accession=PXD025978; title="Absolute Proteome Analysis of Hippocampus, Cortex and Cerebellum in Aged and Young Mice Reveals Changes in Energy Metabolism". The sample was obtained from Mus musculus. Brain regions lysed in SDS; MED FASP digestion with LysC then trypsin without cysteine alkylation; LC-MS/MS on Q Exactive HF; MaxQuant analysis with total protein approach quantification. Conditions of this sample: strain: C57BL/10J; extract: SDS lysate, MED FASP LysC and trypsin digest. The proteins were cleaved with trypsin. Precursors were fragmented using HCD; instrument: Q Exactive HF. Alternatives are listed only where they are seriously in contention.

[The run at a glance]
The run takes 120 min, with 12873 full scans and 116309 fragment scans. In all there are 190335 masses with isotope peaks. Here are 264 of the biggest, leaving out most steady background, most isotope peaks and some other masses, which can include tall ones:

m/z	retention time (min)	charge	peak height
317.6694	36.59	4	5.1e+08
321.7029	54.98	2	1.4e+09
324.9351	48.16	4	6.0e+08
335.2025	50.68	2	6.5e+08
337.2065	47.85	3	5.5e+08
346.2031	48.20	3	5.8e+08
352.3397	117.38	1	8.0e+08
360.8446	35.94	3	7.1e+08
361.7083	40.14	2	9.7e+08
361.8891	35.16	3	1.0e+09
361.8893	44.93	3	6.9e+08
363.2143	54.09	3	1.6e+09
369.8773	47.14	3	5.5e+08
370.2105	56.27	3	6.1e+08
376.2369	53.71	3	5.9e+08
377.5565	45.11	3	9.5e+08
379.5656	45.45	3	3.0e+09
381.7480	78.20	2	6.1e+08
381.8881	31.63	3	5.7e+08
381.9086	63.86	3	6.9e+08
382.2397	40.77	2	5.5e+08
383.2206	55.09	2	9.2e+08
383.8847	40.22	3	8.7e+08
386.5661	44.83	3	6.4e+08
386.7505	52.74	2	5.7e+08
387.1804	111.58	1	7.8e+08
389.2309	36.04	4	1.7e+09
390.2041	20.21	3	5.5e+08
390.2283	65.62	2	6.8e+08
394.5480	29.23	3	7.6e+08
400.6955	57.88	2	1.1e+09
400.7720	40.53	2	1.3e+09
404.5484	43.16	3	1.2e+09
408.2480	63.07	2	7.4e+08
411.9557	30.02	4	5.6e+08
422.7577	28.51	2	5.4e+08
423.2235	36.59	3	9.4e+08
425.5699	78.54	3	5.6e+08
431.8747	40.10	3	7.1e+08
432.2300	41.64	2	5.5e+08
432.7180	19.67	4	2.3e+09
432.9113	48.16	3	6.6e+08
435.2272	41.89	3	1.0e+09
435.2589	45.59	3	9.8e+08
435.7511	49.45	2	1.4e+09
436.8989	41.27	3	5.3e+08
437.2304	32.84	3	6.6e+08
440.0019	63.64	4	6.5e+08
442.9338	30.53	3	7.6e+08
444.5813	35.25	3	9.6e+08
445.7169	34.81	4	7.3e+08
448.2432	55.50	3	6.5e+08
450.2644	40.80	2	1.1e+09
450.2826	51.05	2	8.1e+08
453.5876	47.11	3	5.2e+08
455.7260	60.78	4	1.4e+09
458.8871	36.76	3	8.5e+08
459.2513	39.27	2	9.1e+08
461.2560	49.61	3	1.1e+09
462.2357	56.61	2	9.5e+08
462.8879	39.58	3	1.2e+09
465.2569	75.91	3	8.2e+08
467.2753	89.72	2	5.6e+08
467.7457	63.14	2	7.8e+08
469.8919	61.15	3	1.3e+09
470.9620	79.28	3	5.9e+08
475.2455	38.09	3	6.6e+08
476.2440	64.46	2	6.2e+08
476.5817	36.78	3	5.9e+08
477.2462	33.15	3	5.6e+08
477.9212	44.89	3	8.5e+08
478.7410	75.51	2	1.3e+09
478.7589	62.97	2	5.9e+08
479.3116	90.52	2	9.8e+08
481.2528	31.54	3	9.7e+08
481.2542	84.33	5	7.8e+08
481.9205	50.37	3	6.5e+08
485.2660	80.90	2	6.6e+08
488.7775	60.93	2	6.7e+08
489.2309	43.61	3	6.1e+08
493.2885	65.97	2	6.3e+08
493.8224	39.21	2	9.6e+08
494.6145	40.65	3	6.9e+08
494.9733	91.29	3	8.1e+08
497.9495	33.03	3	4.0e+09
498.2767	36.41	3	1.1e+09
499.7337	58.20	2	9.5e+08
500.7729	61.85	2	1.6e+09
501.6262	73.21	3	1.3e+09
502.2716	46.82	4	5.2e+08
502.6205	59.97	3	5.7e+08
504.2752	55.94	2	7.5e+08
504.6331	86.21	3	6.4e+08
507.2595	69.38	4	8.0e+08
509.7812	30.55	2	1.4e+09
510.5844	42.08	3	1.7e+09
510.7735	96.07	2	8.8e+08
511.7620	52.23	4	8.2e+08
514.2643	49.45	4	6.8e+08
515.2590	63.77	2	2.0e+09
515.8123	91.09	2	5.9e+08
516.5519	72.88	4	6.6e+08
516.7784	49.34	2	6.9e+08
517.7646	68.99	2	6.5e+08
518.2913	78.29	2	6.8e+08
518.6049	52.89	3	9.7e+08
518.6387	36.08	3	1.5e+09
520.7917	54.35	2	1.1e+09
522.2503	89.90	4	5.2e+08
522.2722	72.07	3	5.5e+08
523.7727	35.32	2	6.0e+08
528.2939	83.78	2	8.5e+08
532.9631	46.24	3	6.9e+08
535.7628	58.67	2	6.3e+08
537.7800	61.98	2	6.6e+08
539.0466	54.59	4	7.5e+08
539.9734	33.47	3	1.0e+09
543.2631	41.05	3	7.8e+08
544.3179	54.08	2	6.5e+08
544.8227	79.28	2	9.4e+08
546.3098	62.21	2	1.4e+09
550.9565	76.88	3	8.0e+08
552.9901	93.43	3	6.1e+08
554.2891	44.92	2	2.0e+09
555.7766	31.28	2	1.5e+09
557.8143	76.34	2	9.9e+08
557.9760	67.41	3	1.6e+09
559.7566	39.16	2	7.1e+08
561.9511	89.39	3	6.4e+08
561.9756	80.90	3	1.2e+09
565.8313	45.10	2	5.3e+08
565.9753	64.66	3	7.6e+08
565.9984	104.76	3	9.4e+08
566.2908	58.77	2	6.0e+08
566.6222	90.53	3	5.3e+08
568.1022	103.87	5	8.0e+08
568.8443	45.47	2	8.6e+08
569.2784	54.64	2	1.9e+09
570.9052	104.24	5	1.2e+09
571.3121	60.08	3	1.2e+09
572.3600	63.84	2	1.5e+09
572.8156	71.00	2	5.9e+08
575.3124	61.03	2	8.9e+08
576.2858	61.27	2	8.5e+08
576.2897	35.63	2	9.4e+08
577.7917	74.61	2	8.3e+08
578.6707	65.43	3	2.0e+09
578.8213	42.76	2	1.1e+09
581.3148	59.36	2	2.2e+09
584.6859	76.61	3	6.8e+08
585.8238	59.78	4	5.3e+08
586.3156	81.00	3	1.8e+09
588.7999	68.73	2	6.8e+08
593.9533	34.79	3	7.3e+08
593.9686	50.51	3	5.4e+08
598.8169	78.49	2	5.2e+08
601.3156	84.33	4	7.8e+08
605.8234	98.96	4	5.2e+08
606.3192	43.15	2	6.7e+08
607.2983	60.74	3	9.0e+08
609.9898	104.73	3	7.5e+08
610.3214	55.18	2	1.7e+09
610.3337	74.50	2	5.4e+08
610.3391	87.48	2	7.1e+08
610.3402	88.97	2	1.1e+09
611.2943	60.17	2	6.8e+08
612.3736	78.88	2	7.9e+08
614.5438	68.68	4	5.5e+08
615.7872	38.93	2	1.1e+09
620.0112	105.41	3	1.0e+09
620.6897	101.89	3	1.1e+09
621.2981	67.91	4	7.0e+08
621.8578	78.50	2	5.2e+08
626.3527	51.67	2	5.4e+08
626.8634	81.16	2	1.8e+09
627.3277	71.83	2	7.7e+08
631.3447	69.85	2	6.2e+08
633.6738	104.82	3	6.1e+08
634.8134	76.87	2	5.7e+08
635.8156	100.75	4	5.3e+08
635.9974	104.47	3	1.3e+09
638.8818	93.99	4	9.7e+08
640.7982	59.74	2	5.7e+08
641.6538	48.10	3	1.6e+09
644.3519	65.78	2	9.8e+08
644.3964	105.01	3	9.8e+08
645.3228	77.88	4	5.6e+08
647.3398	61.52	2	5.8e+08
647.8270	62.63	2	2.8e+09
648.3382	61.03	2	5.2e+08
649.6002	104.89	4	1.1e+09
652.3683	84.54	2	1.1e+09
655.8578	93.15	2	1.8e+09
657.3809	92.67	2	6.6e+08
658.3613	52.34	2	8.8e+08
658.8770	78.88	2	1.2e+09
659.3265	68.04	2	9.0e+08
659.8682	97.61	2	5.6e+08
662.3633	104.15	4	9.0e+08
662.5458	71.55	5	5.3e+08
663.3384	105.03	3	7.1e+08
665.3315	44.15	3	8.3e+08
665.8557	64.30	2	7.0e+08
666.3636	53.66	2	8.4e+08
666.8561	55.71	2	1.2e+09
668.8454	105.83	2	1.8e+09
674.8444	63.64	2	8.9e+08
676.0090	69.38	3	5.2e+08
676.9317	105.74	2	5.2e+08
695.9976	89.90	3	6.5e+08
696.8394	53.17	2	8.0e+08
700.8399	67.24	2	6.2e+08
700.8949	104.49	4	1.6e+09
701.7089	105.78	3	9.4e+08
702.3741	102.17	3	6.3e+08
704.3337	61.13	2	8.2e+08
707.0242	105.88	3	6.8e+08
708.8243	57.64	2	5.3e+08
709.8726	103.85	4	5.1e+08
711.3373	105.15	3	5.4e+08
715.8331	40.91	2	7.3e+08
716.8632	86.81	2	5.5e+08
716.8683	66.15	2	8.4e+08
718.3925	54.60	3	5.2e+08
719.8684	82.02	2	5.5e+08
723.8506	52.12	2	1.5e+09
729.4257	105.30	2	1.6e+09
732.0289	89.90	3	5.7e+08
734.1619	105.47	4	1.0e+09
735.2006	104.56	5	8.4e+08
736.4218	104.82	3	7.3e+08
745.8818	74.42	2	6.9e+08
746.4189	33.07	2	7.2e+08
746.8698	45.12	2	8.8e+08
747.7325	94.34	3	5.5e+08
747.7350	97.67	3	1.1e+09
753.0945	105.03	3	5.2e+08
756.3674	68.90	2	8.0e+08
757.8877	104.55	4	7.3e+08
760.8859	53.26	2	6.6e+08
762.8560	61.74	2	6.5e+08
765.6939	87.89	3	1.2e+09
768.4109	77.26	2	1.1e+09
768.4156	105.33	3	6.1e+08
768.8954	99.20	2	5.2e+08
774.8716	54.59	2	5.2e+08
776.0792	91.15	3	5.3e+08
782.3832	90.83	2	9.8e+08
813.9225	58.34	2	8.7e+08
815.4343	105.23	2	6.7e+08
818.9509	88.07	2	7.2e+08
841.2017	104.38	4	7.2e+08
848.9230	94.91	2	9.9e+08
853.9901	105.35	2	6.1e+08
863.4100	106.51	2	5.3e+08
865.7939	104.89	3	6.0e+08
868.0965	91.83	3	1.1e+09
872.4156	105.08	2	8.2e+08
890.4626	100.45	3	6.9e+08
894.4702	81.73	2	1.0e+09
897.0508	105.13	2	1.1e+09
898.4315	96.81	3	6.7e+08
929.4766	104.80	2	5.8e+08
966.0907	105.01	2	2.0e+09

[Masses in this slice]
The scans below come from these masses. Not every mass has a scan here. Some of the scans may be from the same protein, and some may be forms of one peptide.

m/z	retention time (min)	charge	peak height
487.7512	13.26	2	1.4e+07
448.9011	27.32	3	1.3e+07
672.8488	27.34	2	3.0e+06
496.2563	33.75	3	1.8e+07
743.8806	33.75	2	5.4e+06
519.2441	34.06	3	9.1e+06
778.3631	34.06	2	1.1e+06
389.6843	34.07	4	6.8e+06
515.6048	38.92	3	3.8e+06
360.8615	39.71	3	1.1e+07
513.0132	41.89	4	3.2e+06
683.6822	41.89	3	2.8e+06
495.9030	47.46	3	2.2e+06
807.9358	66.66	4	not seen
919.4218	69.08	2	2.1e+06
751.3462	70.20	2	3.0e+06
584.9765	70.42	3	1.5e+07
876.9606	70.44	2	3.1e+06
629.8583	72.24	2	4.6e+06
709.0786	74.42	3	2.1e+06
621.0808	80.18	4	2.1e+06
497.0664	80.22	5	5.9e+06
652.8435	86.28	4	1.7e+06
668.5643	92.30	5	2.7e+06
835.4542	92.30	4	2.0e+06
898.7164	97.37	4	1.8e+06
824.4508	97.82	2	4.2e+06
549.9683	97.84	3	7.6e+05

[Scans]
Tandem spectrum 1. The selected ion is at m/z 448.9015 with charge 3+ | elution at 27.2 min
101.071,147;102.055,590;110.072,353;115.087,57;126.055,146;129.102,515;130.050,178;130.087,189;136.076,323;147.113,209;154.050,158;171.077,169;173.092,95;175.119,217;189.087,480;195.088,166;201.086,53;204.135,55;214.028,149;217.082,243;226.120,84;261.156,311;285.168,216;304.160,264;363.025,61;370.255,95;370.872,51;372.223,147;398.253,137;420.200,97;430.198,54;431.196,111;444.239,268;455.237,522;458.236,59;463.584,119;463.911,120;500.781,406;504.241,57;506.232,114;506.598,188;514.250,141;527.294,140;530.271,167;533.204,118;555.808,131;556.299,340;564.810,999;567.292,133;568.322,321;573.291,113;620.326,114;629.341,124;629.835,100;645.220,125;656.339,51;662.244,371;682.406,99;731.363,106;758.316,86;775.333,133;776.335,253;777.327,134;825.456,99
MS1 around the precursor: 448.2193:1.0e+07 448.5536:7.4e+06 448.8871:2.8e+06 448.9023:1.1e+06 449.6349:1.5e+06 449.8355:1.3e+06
Top hit: SEQIRVQAEER
Probability correct: 99%
Explained peaks:
y1 +R: 175.12
y2 +E: 304.16
y4 +AE: 504.24
y6 +VQ: 731.36
y7++ +R: 444.24
y8++ +I: 500.78
y9++ +Q: 564.81
b2 +SE: 217.08
y9-H2O++: 555.81
y9-NH3++: 556.30
y10-H2O++: 620.33
a2: 189.09
int(QIR): 398.25
int(EQIR): 527.29
imm. Q: 101.07
imm. E: 102.06
Looks chimeric with: KGDECELLGHNK (3+), giving y1 147.11, y2 261.16, y4 455.24, b5 533.20, y5 568.32, b6 662.24, b7 775.33

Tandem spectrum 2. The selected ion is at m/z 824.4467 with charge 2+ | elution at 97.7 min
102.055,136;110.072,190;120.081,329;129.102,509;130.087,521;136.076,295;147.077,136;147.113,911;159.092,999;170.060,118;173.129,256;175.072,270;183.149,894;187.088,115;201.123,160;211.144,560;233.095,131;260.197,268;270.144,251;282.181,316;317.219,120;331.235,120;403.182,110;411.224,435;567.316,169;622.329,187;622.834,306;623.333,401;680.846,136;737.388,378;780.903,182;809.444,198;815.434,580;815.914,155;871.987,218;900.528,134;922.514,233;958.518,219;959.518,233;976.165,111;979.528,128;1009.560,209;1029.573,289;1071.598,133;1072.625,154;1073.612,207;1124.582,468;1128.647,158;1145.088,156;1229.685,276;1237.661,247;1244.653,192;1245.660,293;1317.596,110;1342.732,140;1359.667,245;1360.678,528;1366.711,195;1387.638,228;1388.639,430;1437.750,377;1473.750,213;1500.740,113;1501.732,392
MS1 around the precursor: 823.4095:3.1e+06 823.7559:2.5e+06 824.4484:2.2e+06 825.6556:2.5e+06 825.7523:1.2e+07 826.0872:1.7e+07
Top hit: PLAEIDSIELSYGIK
Probability correct: 99%
Explained peaks:
y1 +K: 147.11
y2 +I: 260.20
y3 +G: 317.22
y5 +SY: 567.32
y7 +EL: 809.44
y9 +SI: 1009.56
y10 +D: 1124.58
y11 +I: 1237.66
y12 +E: 1366.71
y13 +A: 1437.75
b2 +PL: 211.14
b3 +A: 282.18
b4 +E: 411.22
y1-H2O: 129.10
y1-NH3: 130.09
a2: 183.15
prec-H2O++: 815.43
imm. E: 102.06
imm. Y: 136.08

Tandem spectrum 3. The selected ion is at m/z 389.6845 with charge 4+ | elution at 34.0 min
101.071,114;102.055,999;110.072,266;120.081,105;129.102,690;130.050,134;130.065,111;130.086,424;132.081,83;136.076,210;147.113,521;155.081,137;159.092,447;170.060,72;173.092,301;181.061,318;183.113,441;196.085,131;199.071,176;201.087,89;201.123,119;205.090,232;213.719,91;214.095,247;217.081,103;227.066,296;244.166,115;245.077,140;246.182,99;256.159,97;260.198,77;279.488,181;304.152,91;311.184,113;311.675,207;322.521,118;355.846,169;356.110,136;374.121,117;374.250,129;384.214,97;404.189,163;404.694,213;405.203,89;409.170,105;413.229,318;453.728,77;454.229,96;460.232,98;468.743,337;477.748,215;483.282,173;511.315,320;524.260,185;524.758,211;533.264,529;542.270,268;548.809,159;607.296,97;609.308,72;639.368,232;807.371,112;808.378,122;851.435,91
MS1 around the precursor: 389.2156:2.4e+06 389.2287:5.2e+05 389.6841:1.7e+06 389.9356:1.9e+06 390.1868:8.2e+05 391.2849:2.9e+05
Top hit: EDEVEEWQHRAK
Probability correct: 99%
Explained peaks:
y1 +K: 147.11
y3 +RA: 374.25
y4 +H: 511.32
y4++: 256.16
y5 +Q: 639.37
y6++ +W: 413.23
y7++ +E: 477.75
y8++ +E: 542.27
b2 +ED: 245.08
b3 +E: 374.12
y1-H2O: 129.10
y1-NH3: 130.09
y2-NH3: 201.12
y5-NH3++: 311.68
y7-H2O++: 468.74
y8-H2O++: 533.26
b2-H2O: 227.07
b3-H2O: 356.11
a1: 102.06
a2: 217.08
imm. Q: 101.07
imm. H: 110.07
imm. W: 159.09

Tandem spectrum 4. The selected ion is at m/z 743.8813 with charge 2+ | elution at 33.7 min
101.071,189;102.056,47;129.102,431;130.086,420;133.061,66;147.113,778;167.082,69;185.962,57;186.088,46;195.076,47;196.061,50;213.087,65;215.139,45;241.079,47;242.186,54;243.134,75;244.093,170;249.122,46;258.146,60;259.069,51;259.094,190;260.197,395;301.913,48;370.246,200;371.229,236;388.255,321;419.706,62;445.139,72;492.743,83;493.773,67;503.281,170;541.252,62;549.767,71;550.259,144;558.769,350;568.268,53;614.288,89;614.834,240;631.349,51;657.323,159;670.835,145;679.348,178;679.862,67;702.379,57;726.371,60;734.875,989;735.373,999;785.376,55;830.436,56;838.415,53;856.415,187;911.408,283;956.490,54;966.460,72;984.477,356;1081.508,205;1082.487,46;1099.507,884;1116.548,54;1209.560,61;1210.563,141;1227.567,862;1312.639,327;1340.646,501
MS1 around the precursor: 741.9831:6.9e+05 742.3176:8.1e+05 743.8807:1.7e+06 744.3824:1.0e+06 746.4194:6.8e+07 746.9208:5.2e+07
Top hit: EELERQAQDQIK
Probability correct: 99%
Explained peaks:
y1 +K: 147.11
y2 +I: 260.20
y3 +Q: 388.26
y4 +D: 503.28
y5 +Q: 631.35
y6 +A: 702.38
y7 +Q: 830.44
y8++ +R: 493.77
y10++ +LE: 614.83
y11++ +E: 679.35
b2 +EE: 259.09
b5 +LER: 657.32
b6 +Q: 785.38
b7 +A: 856.42
b8 +Q: 984.48
b8++: 492.74
b9 +D: 1099.51
b9++: 550.26
b10 +Q: 1227.57
b10++: 614.29
b11 +I: 1340.65
b11++: 670.84
y1-H2O: 129.10
y1-NH3: 130.09
y2-H2O: 242.19
y3-H2O: 370.25
y3-NH3: 371.23
b2-H2O: 241.08
b7-H2O: 838.42
b7-H2O++: 419.71
b8-H2O: 966.46
b9-H2O: 1081.51
b9-NH3: 1082.49
b9-H2O++: 541.25
b10-H2O: 1209.56
a1: 102.06
prec-H2O++: 734.88
prec-NH3++: 735.37
int(EL-CO): 215.14
int(EL): 243.13
int(QD): 244.09
imm. Q: 101.07

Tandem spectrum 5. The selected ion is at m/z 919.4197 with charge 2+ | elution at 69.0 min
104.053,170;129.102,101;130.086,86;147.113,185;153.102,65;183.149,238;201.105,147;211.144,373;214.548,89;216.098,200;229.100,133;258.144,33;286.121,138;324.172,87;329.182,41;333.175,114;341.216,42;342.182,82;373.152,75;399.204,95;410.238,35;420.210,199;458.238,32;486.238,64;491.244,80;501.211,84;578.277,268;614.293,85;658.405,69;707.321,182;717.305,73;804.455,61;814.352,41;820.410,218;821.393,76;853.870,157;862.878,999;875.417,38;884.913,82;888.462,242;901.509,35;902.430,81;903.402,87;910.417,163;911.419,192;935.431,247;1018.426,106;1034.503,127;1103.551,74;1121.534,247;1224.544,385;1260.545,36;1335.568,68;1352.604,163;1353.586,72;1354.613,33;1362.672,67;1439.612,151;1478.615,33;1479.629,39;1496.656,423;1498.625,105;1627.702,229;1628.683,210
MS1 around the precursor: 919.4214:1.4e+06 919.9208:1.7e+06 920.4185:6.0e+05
Top hit: LPMGSQCSVDLESASGEK
Probability correct: 99%
Explained peaks:
y1 +K: 147.11
y3 +GE: 333.18
y4 +S: 420.21
y5 +A: 491.24
y6 +S: 578.28
y7 +E: 707.32
y8 +L: 820.41
y9 +D: 935.43
y10 +V: 1034.50
y11 +S: 1121.53
y12 +C: 1224.54
y13 +Q: 1352.60
y14 +S: 1439.61
y15 +G: 1496.66
y16 +M: 1627.70
y16++: 814.35
y17++ +P: 862.88
b2 +LP: 211.14
b3 +M: 342.18
b4 +G: 399.20
b5 +S: 486.24
b6 +Q: 614.29
b7 +C: 717.31
b9 +SV: 903.40
b10 +D: 1018.43
b12 +LE: 1260.55
y1-H2O: 129.10
y1-NH3: 130.09
y2-H2O: 258.14
y13-NH3: 1335.57
y15-H2O: 1478.62
y15-NH3: 1479.63
y17-H2O++: 853.87
b3-H2O: 324.17
a2: 183.15
a9: 875.42
prec-H2O++: 910.42
int(PM-CO): 201.11
int(SQ): 216.10
int(PM): 229.10
int(PMG): 286.12
int(PMGS): 373.15
int(PMGSQ): 501.21
imm. M: 104.05

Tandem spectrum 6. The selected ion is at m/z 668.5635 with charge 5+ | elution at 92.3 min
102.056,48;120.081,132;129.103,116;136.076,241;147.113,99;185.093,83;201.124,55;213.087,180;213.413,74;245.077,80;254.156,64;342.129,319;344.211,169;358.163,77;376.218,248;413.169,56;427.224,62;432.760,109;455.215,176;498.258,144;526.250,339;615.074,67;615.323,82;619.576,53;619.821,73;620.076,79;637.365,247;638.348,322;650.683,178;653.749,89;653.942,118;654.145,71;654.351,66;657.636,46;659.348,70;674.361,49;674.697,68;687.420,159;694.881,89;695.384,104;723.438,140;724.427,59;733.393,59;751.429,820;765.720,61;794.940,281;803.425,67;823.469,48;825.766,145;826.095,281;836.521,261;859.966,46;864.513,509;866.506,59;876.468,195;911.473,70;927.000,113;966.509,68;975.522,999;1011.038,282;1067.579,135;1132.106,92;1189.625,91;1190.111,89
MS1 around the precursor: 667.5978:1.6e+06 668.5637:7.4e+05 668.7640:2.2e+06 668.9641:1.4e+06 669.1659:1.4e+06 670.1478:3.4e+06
Top hit: GRPVPMLIPDELAPTYSLDTRSELPSSRLK
Probability correct: 99%
Explained peaks:
y1 +K: 147.11
y6: 687.42
y6++: 344.21
y11++: 637.37
y12++ +D: 694.88
y14++ +SL: 794.94
y15++ +Y: 876.47
y16++ +T: 927.00
y17++ +P: 975.52
y17+++: 650.68
y18++ +A: 1011.04
y18+++: 674.36
y19++ +L: 1067.58
y20++ +E: 1132.11
y21++ +D: 1189.63
y22+++ +P: 825.77
b5++: 254.16
b6 +M: 638.35
b7 +L: 751.43
b7++: 376.22
b8 +I: 864.51
b8++: 432.76
b13++: 695.38
y1-H2O: 129.10
y17-H2O++: 966.51
a7: 723.44
a8: 836.52
int(PS): 185.09
int(SL): 201.12
int(PD): 213.09
int(DE): 245.08
int(PDE): 342.13
int(DEL): 358.16
int(IPDE): 455.22
int(PDELA): 526.25
imm. E: 102.06
imm. Y: 136.08
y18+++ isotope: 674.70
y22+++ isotope: 826.10

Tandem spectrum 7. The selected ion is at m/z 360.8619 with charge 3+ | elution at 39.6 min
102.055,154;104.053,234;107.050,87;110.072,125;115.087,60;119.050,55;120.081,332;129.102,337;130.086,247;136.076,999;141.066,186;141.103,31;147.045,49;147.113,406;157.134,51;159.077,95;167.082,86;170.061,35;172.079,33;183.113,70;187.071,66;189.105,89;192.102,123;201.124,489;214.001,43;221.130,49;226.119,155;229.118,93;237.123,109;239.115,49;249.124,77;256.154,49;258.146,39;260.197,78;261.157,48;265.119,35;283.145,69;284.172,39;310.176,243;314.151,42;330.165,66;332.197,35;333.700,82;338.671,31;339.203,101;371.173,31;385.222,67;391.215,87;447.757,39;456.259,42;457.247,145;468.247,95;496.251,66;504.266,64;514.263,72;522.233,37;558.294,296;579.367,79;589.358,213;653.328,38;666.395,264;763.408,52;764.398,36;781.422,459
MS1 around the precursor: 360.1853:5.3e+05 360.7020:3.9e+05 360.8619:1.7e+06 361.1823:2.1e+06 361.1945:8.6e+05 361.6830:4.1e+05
Top hit: ADIDSYRIK
Probability correct: 99%
Explained peaks:
y1 +K: 147.11
y2 +I: 260.20
y4 +YR: 579.37
y5 +S: 666.40
y5++: 333.70
y6 +D: 781.42
y6++: 391.22
y7++ +I: 447.76
b2 +AD: 187.07
y1-H2O: 129.10
y1-NH3: 130.09
y6-H2O: 763.41
y6-NH3: 764.40
a2: 159.08
int(DSYR): 522.23
imm. Y: 136.08

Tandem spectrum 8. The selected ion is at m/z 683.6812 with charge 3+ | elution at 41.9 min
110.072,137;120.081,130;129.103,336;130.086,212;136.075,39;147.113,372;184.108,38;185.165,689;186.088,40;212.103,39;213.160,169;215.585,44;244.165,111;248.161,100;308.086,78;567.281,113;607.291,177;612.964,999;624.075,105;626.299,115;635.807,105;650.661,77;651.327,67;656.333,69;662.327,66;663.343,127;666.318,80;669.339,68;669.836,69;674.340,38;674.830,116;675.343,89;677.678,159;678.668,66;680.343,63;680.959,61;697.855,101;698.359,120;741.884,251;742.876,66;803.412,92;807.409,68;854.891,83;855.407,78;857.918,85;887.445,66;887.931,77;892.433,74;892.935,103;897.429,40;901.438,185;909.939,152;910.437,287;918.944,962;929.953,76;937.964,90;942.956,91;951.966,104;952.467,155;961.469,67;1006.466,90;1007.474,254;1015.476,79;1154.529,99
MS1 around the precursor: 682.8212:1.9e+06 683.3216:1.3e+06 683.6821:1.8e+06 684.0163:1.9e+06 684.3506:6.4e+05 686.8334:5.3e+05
Top hit: VIPTEDRARTEVDMTSTK
Probability correct: 90%
Explained peaks:
y1 +K: 147.11
y2 +T: 248.16
y5 +MTS: 567.28
y12++: 697.86
y16++: 918.94
y16+++: 612.96
y17+++ +I: 650.66
b2 +VI: 213.16
b13++: 741.88
b14++ +M: 807.41
b15++ +T: 857.92
b16++ +S: 901.44
b17++ +T: 951.97
y1-H2O: 129.10
y1-NH3: 130.09
y16-H2O++: 909.94
b16-H2O++: 892.43
b16-NH3++: 892.94
b17-H2O++: 942.96
a2: 185.17
prec-H2O+++: 677.68
y12++ isotope: 698.36
y16-H2O++ isotope: 910.44
b17++ isotope: 952.47

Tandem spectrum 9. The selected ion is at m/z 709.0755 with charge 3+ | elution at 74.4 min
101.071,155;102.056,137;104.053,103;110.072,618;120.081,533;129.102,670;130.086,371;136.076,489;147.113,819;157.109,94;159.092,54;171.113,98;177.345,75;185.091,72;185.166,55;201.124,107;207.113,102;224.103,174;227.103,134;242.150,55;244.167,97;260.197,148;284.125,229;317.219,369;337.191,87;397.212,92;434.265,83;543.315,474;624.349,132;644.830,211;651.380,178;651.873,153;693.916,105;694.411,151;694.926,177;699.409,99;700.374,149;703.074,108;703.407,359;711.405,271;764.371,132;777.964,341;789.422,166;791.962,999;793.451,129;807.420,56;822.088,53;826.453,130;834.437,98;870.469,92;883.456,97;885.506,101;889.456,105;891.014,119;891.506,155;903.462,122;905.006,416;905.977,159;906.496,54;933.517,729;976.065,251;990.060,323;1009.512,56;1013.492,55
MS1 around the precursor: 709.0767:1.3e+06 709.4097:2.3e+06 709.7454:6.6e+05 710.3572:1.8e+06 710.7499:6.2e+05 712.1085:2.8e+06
Top hit: RSIPVSARVATYLPAPEGLK
Probability correct: 90%
Explained peaks:
y1 +K: 147.11
y2 +L: 260.20
y3 +G: 317.22
y5 +PE: 543.32
b8++: 434.27
b15++: 791.96
b17++ +PE: 905.01
b18++ +G: 933.52
b19++ +L: 990.06
y1-H2O: 129.10
y1-NH3: 130.09
y19-H2O++: 976.07
prec-H2O+++: 703.07
prec-NH3+++: 703.41
int(VA): 171.11
int(SI): 201.12
int(PE): 227.10
int(PEG): 284.13
int(PEGL): 397.21
imm. E: 102.06
imm. Y: 136.08

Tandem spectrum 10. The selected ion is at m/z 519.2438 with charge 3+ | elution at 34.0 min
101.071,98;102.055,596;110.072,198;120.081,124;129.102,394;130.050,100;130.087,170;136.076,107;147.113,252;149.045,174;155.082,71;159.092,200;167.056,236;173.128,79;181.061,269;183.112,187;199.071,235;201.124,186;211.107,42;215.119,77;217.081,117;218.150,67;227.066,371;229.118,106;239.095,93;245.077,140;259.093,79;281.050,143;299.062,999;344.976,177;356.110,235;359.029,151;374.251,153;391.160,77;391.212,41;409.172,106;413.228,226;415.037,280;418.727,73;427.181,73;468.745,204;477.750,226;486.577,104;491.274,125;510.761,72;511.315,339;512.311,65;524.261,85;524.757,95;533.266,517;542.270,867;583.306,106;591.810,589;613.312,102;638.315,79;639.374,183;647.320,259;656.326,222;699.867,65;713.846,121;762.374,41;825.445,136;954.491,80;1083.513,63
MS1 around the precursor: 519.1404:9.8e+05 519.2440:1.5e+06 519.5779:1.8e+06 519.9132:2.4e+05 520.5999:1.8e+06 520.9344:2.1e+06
Same neutral mass as scan 3, at another charge and at about the same time. Shared peaks include scan 3's b2, y1, y3, y4, y5, y6++, y7++ and y8++.
Top hit: EDEVEEWQHRAK
Probability correct: 99%
Explained peaks:
y1 +K: 147.11
y2 +A: 218.15
y3 +R: 374.25
y4 +H: 511.32
y5 +Q: 639.37
y6 +W: 825.45
y6++: 413.23
y7 +E: 954.49
y7++: 477.75
y8++ +E: 542.27
y9++ +V: 591.81
y10++ +E: 656.33
y11++ +D: 713.85
b2 +ED: 245.08
y1-H2O: 129.10
y1-NH3: 130.09
y2-NH3: 201.12
y7-H2O++: 468.75
y8-H2O++: 533.27
y10-H2O++: 647.32
b2-H2O: 227.07
b3-H2O: 356.11
a1: 102.06
a2: 217.08
int(EV-H2O): 211.11
int(EV): 229.12
int(EE): 259.09
imm. Q: 101.07
imm. H: 110.07
imm. W: 159.09

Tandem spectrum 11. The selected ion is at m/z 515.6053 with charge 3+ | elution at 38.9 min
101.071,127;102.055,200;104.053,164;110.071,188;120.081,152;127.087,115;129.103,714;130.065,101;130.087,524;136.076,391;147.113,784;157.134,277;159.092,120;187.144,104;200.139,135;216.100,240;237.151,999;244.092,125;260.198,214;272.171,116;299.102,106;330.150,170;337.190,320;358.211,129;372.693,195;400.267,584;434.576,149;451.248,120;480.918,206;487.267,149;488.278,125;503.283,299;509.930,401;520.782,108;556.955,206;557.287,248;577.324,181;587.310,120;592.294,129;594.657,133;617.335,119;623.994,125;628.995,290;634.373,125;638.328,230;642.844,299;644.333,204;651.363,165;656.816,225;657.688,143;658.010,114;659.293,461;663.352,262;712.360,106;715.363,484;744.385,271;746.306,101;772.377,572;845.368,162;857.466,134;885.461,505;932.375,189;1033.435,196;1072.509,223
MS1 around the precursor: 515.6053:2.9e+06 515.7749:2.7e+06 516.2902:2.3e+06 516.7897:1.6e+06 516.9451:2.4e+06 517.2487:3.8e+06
Top hit: NEMLRVEAEARAR
Probability correct: 90%
Explained peaks:
y4++: 237.15
y6++ +AE: 337.19
y8++ +VE: 451.25
y11++ +MLR: 651.36
y11+++: 434.58
b2 +NE: 244.09
b9: 1072.51
y9-NH3++: 520.78
y10-NH3++: 577.32
y11-NH3++: 642.84
a2: 216.10
prec-NH3+++: 509.93
imm. E: 102.06
imm. M: 104.05

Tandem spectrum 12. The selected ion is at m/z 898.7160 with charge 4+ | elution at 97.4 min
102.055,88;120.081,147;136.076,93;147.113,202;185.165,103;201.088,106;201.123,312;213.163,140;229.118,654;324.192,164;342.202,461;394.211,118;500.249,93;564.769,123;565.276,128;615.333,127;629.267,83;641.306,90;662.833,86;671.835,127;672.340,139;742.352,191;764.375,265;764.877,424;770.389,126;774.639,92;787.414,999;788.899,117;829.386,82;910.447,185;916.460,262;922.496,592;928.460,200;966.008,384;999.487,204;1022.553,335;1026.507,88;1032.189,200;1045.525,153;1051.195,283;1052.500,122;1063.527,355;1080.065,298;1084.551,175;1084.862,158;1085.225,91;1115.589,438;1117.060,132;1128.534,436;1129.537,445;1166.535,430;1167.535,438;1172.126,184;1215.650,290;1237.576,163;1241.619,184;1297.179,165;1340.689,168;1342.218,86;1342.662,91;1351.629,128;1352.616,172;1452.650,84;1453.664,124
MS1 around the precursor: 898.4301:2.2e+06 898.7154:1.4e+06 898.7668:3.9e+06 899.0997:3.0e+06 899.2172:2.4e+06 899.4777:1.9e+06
Top hit: EVIVGPDTTSYSLADLSPSTHYSARIQALSGSLR
Probability correct: 90%
Explained peaks:
y17++: 922.50
y17+++: 615.33
y18++ +S: 966.01
y19++ +L: 1022.55
y20++ +D: 1080.07
y21++ +A: 1115.59
y22++ +L: 1172.13
y23++ +S: 1215.65
y24++ +Y: 1297.18
y25++ +S: 1340.69
y29+++: 1032.19
y30+++ +G: 1051.20
b2 +EV: 229.12
b3 +I: 342.20
b3-H2O: 324.19
a1: 102.06
a2: 201.12
imm. Y: 136.08
Looks chimeric with: AYHEQLSVAEITNACFEPANQMVK (3+), giving y1 147.11, b5 629.27, b6 742.35, y7 787.41, b7 829.39, y8 916.46, b8 928.46, b9 999.49, y9 1063.53, b10 1128.53, y10 1166.54, y11 1237.58, b11 1241.62, b12 1342.66

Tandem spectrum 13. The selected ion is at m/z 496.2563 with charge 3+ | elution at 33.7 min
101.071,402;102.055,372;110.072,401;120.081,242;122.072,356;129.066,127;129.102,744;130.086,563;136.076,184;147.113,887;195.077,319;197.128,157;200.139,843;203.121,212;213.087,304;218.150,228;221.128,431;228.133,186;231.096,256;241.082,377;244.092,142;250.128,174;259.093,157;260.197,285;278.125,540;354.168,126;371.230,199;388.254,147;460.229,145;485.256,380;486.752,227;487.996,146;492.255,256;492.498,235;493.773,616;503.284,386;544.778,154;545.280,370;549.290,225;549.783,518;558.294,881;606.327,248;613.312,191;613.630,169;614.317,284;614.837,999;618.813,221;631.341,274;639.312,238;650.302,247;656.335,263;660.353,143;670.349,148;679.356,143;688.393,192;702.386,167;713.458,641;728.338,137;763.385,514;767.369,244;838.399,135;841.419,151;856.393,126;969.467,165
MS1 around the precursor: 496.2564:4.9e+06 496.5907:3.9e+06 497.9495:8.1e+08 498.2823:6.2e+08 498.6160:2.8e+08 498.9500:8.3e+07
Same neutral mass as scan 4, in a different charge state and at about the same time. Recurring here: scan 4's y2, y3, y4, y5, y6, y8++, y10++ and y11++.
Top hit: EELERQAQDQIK
Probability correct: 99%
Explained peaks:
y1 +K: 147.11
y2 +I: 260.20
y3 +Q: 388.25
y4 +D: 503.28
y5 +Q: 631.34
y6 +A: 702.39
y8++ +RQ: 493.77
y9++ +E: 558.29
y10++ +L: 614.84
y11++ +E: 679.36
b2 +EE: 259.09
y1-H2O: 129.10
y1-NH3: 130.09
y3-NH3: 371.23
y5-NH3: 614.32
y8-NH3++: 485.26
y9-H2O++: 549.29
y9-NH3++: 549.78
y10-NH3++: 606.33
y11-H2O++: 670.35
b2-H2O: 241.08
b3-H2O: 354.17
b5-H2O: 639.31
b6-H2O: 767.37
b7-H2O: 838.40
a1: 102.06
a2: 231.10
int(QD): 244.09
imm. Q: 101.07

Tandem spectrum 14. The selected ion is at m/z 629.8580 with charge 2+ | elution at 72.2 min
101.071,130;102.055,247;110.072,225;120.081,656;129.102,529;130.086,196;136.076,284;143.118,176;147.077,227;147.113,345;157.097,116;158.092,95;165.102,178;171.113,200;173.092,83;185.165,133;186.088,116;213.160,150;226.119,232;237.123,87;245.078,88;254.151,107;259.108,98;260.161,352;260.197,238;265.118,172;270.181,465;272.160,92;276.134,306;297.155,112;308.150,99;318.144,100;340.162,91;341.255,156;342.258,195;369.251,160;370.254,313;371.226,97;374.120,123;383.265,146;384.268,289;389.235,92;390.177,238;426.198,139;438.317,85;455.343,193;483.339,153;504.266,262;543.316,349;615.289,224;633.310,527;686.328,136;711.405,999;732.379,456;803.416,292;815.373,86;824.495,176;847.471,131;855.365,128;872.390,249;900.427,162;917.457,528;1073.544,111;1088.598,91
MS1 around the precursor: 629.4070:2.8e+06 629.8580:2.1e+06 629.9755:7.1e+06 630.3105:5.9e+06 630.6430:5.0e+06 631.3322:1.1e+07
Against scan 9, the neutral mass is about 866.50 Da lighter. Recurring here: that scan's y1, y2 and y5.
Top hit: VATYLPAPEGLK
Probability correct: 98%
Explained peaks:
y1 +K: 147.11
y2 +L: 260.20
y5 +PEG: 543.32
y7 +PA: 711.41
y8 +L: 824.50
y10 +TY: 1088.60
b2 +VA: 171.11
b3 +T: 272.16
y1-H2O: 129.10
y1-NH3: 130.09
b3-H2O: 254.15
a2: 143.12
imm. E: 102.06
imm. Y: 136.08

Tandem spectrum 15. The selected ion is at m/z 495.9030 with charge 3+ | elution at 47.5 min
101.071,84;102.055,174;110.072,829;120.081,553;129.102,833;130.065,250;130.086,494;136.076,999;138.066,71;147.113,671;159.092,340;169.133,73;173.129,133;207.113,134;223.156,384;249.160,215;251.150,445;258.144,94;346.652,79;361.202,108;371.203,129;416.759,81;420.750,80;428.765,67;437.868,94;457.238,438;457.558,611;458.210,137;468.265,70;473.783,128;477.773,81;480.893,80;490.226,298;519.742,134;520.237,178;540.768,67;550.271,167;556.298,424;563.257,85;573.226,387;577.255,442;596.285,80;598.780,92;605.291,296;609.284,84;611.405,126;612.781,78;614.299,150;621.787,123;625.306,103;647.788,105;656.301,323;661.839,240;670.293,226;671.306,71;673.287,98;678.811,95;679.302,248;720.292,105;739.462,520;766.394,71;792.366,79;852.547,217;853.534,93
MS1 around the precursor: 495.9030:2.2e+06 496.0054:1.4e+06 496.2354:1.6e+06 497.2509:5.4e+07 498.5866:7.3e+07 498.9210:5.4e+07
Top hit: N(+0.98)GREDFYRNWK
Probability correct: 90%
Explained peaks:
y1 +K: 147.11
y5: 766.39
y6++ +F: 457.24
y10+++: 457.56
b5: 573.23
b6 +F: 720.29
b8++ +YR: 520.24
b9++ +N: 577.26
b10++ +W: 670.29
y1-H2O: 129.10
y1-NH3: 130.09
prec-NH3+++: 490.23
imm. E: 102.06
imm. F: 120.08
imm. Y: 136.08
imm. W: 159.09

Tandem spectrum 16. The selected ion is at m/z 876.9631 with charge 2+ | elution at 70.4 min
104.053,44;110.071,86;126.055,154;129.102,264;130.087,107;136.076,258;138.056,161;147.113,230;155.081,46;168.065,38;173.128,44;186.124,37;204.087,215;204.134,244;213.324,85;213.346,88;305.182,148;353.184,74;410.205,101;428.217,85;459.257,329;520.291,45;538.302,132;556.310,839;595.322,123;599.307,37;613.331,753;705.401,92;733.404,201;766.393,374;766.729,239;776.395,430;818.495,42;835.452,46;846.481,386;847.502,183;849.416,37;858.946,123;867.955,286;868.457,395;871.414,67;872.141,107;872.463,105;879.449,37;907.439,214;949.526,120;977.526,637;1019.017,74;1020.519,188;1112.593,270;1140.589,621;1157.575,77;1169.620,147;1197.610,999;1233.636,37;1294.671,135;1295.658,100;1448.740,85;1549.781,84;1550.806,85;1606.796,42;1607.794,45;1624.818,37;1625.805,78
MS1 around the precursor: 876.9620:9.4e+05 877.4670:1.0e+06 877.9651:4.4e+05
Top hit: SLYRNVLMYGPPGTGK
Probability correct: 99%
Explained peaks:
y1 +K: 147.11
y2 +G: 204.13
y3 +T: 305.18
y5 +PG: 459.26
y6 +P: 556.31
y7 +G: 613.33
y8 +Y: 776.40
y9 +M: 907.44
y10 +L: 1020.52
y12 +NV: 1233.64
b4: 520.29
b6 +NV: 733.40
b7 +L: 846.48
b8 +M: 977.53
b9 +Y: 1140.59
b10 +G: 1197.61
b10++: 599.31
b11 +P: 1294.67
b13 +PG: 1448.74
b14 +T: 1549.78
b15 +G: 1606.80
y1-H2O: 129.10
y1-NH3: 130.09
y2-H2O: 186.12
y6-H2O: 538.30
y7-H2O: 595.32
b14-H2O++: 766.39
a2: 173.13
a6: 705.40
a7: 818.50
a8: 949.53
a9: 1112.59
a10: 1169.62
prec-H2O++: 867.96
prec-NH3++: 868.46
int(GP): 155.08
int(PPGT): 353.18
int(PPGTG): 410.21
imm. M: 104.05
imm. Y: 136.08
b15 isotope: 1607.79

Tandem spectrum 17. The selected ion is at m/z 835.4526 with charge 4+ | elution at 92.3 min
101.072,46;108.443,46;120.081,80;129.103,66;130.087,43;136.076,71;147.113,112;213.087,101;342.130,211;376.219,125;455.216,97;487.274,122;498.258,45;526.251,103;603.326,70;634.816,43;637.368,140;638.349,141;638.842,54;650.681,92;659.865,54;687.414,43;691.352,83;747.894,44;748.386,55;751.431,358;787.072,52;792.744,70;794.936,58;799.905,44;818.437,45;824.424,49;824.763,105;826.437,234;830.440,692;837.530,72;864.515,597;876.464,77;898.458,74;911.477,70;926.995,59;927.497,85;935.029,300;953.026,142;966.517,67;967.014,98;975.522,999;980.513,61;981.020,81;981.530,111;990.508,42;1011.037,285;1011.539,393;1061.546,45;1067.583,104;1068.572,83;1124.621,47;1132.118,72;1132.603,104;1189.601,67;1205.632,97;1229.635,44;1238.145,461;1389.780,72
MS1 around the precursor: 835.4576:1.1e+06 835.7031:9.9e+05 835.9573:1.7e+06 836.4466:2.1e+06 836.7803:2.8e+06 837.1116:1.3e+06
Same neutral mass as scan 6, in a different charge state and at about the same time. The peaks in common include scan 6's y15++, y16++, y17++, y17+++, y18++, y19++, y20++ and y21++.
Top hit: GRPVPMLIPDELAPTYSLDTRSELPSSRLK
Probability correct: 90%
Explained peaks:
y1 +K: 147.11
y6: 687.41
y11++: 637.37
y14++ +SLD: 794.94
y15++ +Y: 876.46
y16++ +T: 927.00
y17++ +P: 975.52
y17+++: 650.68
y18++ +A: 1011.04
y19++ +L: 1067.58
y20++ +E: 1132.12
y21++ +D: 1189.60
y22++ +P: 1238.15
b6: 638.35
b7 +L: 751.43
b7++: 376.22
b8 +I: 864.52
b11 +PDE: 1205.63
b11++: 603.33
b12++ +L: 659.87
b13 +A: 1389.78
y1-H2O: 129.10
y1-NH3: 130.09
y17-H2O++: 966.52
y22-NH3++: 1229.64
b18-H2O++: 967.01
int(PD): 213.09
int(PDE): 342.13
int(IPDE): 455.22
int(PDELA): 526.25
imm. Y: 136.08
y16++ isotope: 927.50
y18++ isotope: 1011.54

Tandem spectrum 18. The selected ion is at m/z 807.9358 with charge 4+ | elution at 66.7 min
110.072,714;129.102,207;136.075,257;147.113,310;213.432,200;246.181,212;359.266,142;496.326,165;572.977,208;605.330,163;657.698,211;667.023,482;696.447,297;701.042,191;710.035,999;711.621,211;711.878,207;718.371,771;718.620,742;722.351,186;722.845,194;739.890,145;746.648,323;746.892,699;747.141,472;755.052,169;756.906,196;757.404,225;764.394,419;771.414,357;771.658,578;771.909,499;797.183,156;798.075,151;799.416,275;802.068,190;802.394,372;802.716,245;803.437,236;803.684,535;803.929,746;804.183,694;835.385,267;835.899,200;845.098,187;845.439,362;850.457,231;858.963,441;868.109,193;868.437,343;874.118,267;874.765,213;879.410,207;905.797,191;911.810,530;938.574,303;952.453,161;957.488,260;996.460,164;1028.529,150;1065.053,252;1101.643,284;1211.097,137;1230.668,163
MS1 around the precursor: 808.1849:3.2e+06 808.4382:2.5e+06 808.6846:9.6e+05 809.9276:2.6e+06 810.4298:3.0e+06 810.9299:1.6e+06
Top hit: SLRRPETSYRQTGLAPGQEYEISLHIVK
Probability correct: 90%
Explained peaks:
y1 +K: 147.11
y2 +V: 246.18
y3 +I: 359.27
y4 +H: 496.33
y6 +SL: 696.45
y8 +EI: 938.57
y9 +Y: 1101.64
y10 +E: 1230.67
y13++ +PGQ: 756.91
b15++: 858.96
b15+++: 572.98
b16+++ +P: 605.33
b18+++ +GQ: 667.02
b19+++ +E: 710.04
b20+++ +Y: 764.39
b22+++ +EI: 845.10
b23+++ +S: 874.12
b24+++ +L: 911.81
b25+++ +H: 957.49
y1-H2O: 129.10
b15-NH3++: 850.46
prec-H2O++++: 803.44
prec-NH3++++: 803.68
imm. H: 110.07
imm. Y: 136.08
y13++ isotope: 757.40
prec-NH3++++ isotope: 803.93
prec-NH3++++ 2nd isotope: 804.18
b22+++ isotope: 845.44

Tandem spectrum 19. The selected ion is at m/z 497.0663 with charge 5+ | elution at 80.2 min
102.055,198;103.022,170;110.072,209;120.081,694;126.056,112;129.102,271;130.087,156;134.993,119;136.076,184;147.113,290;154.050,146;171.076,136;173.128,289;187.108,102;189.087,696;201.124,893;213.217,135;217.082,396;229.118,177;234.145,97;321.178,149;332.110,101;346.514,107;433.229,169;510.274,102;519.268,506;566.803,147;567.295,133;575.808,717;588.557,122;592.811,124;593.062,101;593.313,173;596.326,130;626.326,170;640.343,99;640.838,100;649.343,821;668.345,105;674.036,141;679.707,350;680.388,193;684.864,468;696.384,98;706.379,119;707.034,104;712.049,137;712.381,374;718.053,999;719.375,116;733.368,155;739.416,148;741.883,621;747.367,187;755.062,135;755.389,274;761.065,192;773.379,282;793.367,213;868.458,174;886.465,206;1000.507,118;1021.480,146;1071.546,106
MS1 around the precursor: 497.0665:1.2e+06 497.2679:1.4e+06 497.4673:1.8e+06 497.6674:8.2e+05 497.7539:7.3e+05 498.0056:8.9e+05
Top hit: ISEDLRATLNAFLHRTGQHSSK
Probability correct: 99%
Explained peaks:
y1 +K: 147.11
y2 +S: 234.15
y3 +S: 321.18
y9++: 519.27
y9+++: 346.51
y10++ +L: 575.81
y11++ +F: 649.34
y11+++: 433.23
y12++ +A: 684.86
y13++ +N: 741.88
y18+++: 679.71
y19+++ +D: 718.05
y20+++ +E: 761.07
b2 +IS: 201.12
b8: 886.47
b11++ +LNA: 592.81
y1-H2O: 129.10
y1-NH3: 130.09
y10-H2O++: 566.80
y10-NH3++: 567.30
y11-H2O++: 640.34
y13-NH3++: 733.37
b8-H2O: 868.46
a2: 173.13
int(SE-CO): 189.09
int(SE): 217.08
int(DL): 229.12
int(SED): 332.11
imm. E: 102.06
imm. H: 110.07
imm. F: 120.08
b11++ isotope: 593.31

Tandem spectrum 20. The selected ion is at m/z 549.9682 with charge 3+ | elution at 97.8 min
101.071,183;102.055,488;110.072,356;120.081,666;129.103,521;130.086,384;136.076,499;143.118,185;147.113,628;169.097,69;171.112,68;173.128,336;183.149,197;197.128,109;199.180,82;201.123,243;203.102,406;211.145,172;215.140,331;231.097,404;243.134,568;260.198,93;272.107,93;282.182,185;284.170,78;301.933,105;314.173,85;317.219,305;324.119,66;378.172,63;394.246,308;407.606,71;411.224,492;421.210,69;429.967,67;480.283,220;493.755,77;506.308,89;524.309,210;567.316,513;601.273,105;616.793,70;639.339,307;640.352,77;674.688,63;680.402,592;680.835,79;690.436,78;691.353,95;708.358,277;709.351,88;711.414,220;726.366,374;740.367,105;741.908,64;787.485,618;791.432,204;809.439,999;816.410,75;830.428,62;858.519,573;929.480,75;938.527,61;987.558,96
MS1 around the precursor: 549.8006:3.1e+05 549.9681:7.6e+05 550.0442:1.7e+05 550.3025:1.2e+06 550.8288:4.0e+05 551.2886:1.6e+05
The same neutral mass as scan 2, at another charge and at about the same time. Shared peaks include that scan's b2, b3, b4, y1, y2, y3, y5 and y7.
Top hit: PLAEIDSIELSYGIK
Probability correct: 99%
Explained peaks:
y1 +K: 147.11
y2 +I: 260.20
y3 +G: 317.22
y4 +Y: 480.28
y5 +S: 567.32
y6 +L: 680.40
y7 +E: 809.44
b2 +PL: 211.15
b3 +A: 282.18
b4 +E: 411.22
b5 +I: 524.31
b6 +D: 639.34
b7 +S: 726.37
y1-H2O: 129.10
y1-NH3: 130.09
y7-H2O: 791.43
b7-H2O: 708.36
a2: 183.15
int(GI-CO): 143.12
int(GI): 171.11
int(SI-CO): 173.13
int(SI): 201.12
int(EI-CO): 215.14
int(EI): 243.13
int(LAE): 314.17
int(LSYG): 421.21
imm. E: 102.06
imm. Y: 136.08

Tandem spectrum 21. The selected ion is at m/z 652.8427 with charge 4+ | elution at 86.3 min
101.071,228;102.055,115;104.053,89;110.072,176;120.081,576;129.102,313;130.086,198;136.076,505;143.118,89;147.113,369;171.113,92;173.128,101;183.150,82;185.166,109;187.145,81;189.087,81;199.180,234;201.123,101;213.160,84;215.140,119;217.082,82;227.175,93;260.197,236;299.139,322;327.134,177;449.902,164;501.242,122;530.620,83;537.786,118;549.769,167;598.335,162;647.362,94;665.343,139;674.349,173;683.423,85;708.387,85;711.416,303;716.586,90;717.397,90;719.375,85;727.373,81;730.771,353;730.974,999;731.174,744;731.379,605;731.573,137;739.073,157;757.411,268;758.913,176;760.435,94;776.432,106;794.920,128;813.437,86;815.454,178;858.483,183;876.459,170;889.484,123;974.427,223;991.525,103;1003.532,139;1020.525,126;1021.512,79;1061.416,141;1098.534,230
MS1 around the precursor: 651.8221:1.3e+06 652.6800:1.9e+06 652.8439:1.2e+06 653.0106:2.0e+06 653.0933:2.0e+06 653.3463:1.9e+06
Top hit: RTAGDHPGRAVQTLQMELQQIMK
Probability correct: 90%
Explained peaks:
y1 +K: 147.11
y5: 647.36
y6 +L: 760.44
y7 +E: 889.48
y8 +M: 1020.53
b5: 501.24
b13++: 674.35
b13+++: 449.90
b15++ +LQ: 794.92
y1-H2O: 129.10
y1-NH3: 130.09
b13-H2O++: 665.34
imm. Q: 101.07
imm. E: 102.06
imm. M: 104.05
imm. H: 110.07

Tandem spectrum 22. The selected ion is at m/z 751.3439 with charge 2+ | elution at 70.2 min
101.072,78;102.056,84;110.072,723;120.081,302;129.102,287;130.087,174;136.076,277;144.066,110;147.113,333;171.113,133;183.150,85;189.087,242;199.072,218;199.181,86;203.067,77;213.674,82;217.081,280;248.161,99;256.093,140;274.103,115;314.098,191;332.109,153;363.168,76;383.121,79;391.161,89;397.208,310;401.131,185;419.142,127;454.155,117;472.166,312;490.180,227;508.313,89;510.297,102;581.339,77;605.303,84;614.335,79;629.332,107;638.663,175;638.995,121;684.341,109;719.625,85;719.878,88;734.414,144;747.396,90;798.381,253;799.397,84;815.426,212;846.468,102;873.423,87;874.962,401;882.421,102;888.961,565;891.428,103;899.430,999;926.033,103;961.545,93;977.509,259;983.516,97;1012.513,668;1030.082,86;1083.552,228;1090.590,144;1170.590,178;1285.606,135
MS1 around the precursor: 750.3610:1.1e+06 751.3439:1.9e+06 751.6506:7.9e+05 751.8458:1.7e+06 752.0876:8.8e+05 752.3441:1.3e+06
Top hit: DTDSAITNCALSYK
Probability correct: 99%
Explained peaks:
y1 +K: 147.11
y3 +SY: 397.21
y4 +L: 510.30
y5 +A: 581.34
y6 +C: 684.34
y7 +N: 798.38
y8 +T: 899.43
y9 +I: 1012.51
y10 +A: 1083.55
y11 +S: 1170.59
y12 +D: 1285.61
b2 +DT: 217.08
b3 +D: 332.11
b4 +S: 419.14
b5 +A: 490.18
y1-H2O: 129.10
y1-NH3: 130.09
b2-H2O: 199.07
b3-H2O: 314.10
b4-H2O: 401.13
b5-H2O: 472.17
a2: 189.09
int(DS): 203.07
int(DSA-H2O): 256.09
int(DSA): 274.10
imm. Y: 136.08

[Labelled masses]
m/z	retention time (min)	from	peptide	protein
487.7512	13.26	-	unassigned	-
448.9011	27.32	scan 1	SEQIRVQAEER	Atad3a
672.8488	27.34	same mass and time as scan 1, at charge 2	SEQIRVQAEER	Atad3a
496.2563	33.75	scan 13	EELERQAQDQIK	Ezr
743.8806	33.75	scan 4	EELERQAQDQIK	Ezr
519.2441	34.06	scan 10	EDEVEEWQHRAK	Ezr
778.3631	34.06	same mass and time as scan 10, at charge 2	EDEVEEWQHRAK	Ezr
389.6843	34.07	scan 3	EDEVEEWQHRAK	Ezr
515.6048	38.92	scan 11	NEMLRVEAEARAR	Atad3a
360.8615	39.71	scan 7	ADIDSYRIK	Tnc
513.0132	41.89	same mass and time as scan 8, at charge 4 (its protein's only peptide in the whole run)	VIPTEDRARTEVDMTSTK	Lurap1 (rests on one peptide)
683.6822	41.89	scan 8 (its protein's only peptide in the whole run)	VIPTEDRARTEVDMTSTK	Lurap1 (rests on one peptide)
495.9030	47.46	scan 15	N(+0.98)GREDFYRNWK	Tnc
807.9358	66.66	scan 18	SLRRPETSYRQTGLAPGQEYEISLHIVK	Tnc
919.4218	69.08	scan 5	LPMGSQCSVDLESASGEK	Tnc
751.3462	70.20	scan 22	DTDSAITNCALSYK	Tnc
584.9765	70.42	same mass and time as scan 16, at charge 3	SLYRNVLMYGPPGTGK	Atad3a
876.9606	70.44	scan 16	SLYRNVLMYGPPGTGK	Atad3a
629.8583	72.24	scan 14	VATYLPAPEGLK	Tnc
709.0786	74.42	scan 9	RSIPVSARVATYLPAPEGLK	Tnc
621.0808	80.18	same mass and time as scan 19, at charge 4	ISEDLRATLNAFLHRTGQHSSK	Atad3a
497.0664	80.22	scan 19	ISEDLRATLNAFLHRTGQHSSK	Atad3a
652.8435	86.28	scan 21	RTAGDHPGRAVQTLQMELQQIMK	Gfpt1
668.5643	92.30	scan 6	GRPVPMLIPDELAPTYSLDTRSELPSSRLK	Eml2
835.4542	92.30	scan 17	GRPVPMLIPDELAPTYSLDTRSELPSSRLK	Eml2
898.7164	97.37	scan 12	EVIVGPDTTSYSLADLSPSTHYSARIQALSGSLR	Tnc
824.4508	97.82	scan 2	PLAEIDSIELSYGIK	Tnc
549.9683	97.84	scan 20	PLAEIDSIELSYGIK	Tnc

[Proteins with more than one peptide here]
- Scans 1, 11, 16 and 19: 4 peptides of ATPase family AAA domain-containing protein 3A (Atad3a, Q925I1). These scans cover residues 104-114, 183-195, 342-357 and 424-445 of its 591 residues.
- Scans 2, 5, 7, 9, 12, 14, 15, 18, 20 and 22: 9 peptides of Tenascin (Tnc, Q80YX1). These scans cover residues 58-75, 700-719, 760-787, 826-840, 918-926, 1839-1872, 1940-1950 and 2037-2050 of its 2110 residues.
- Scans 3, 4, 10 and 13: 2 peptides of Ezrin (Ezr, P26040). These scans cover residues 401-412 and 439-450 of its 586 residues.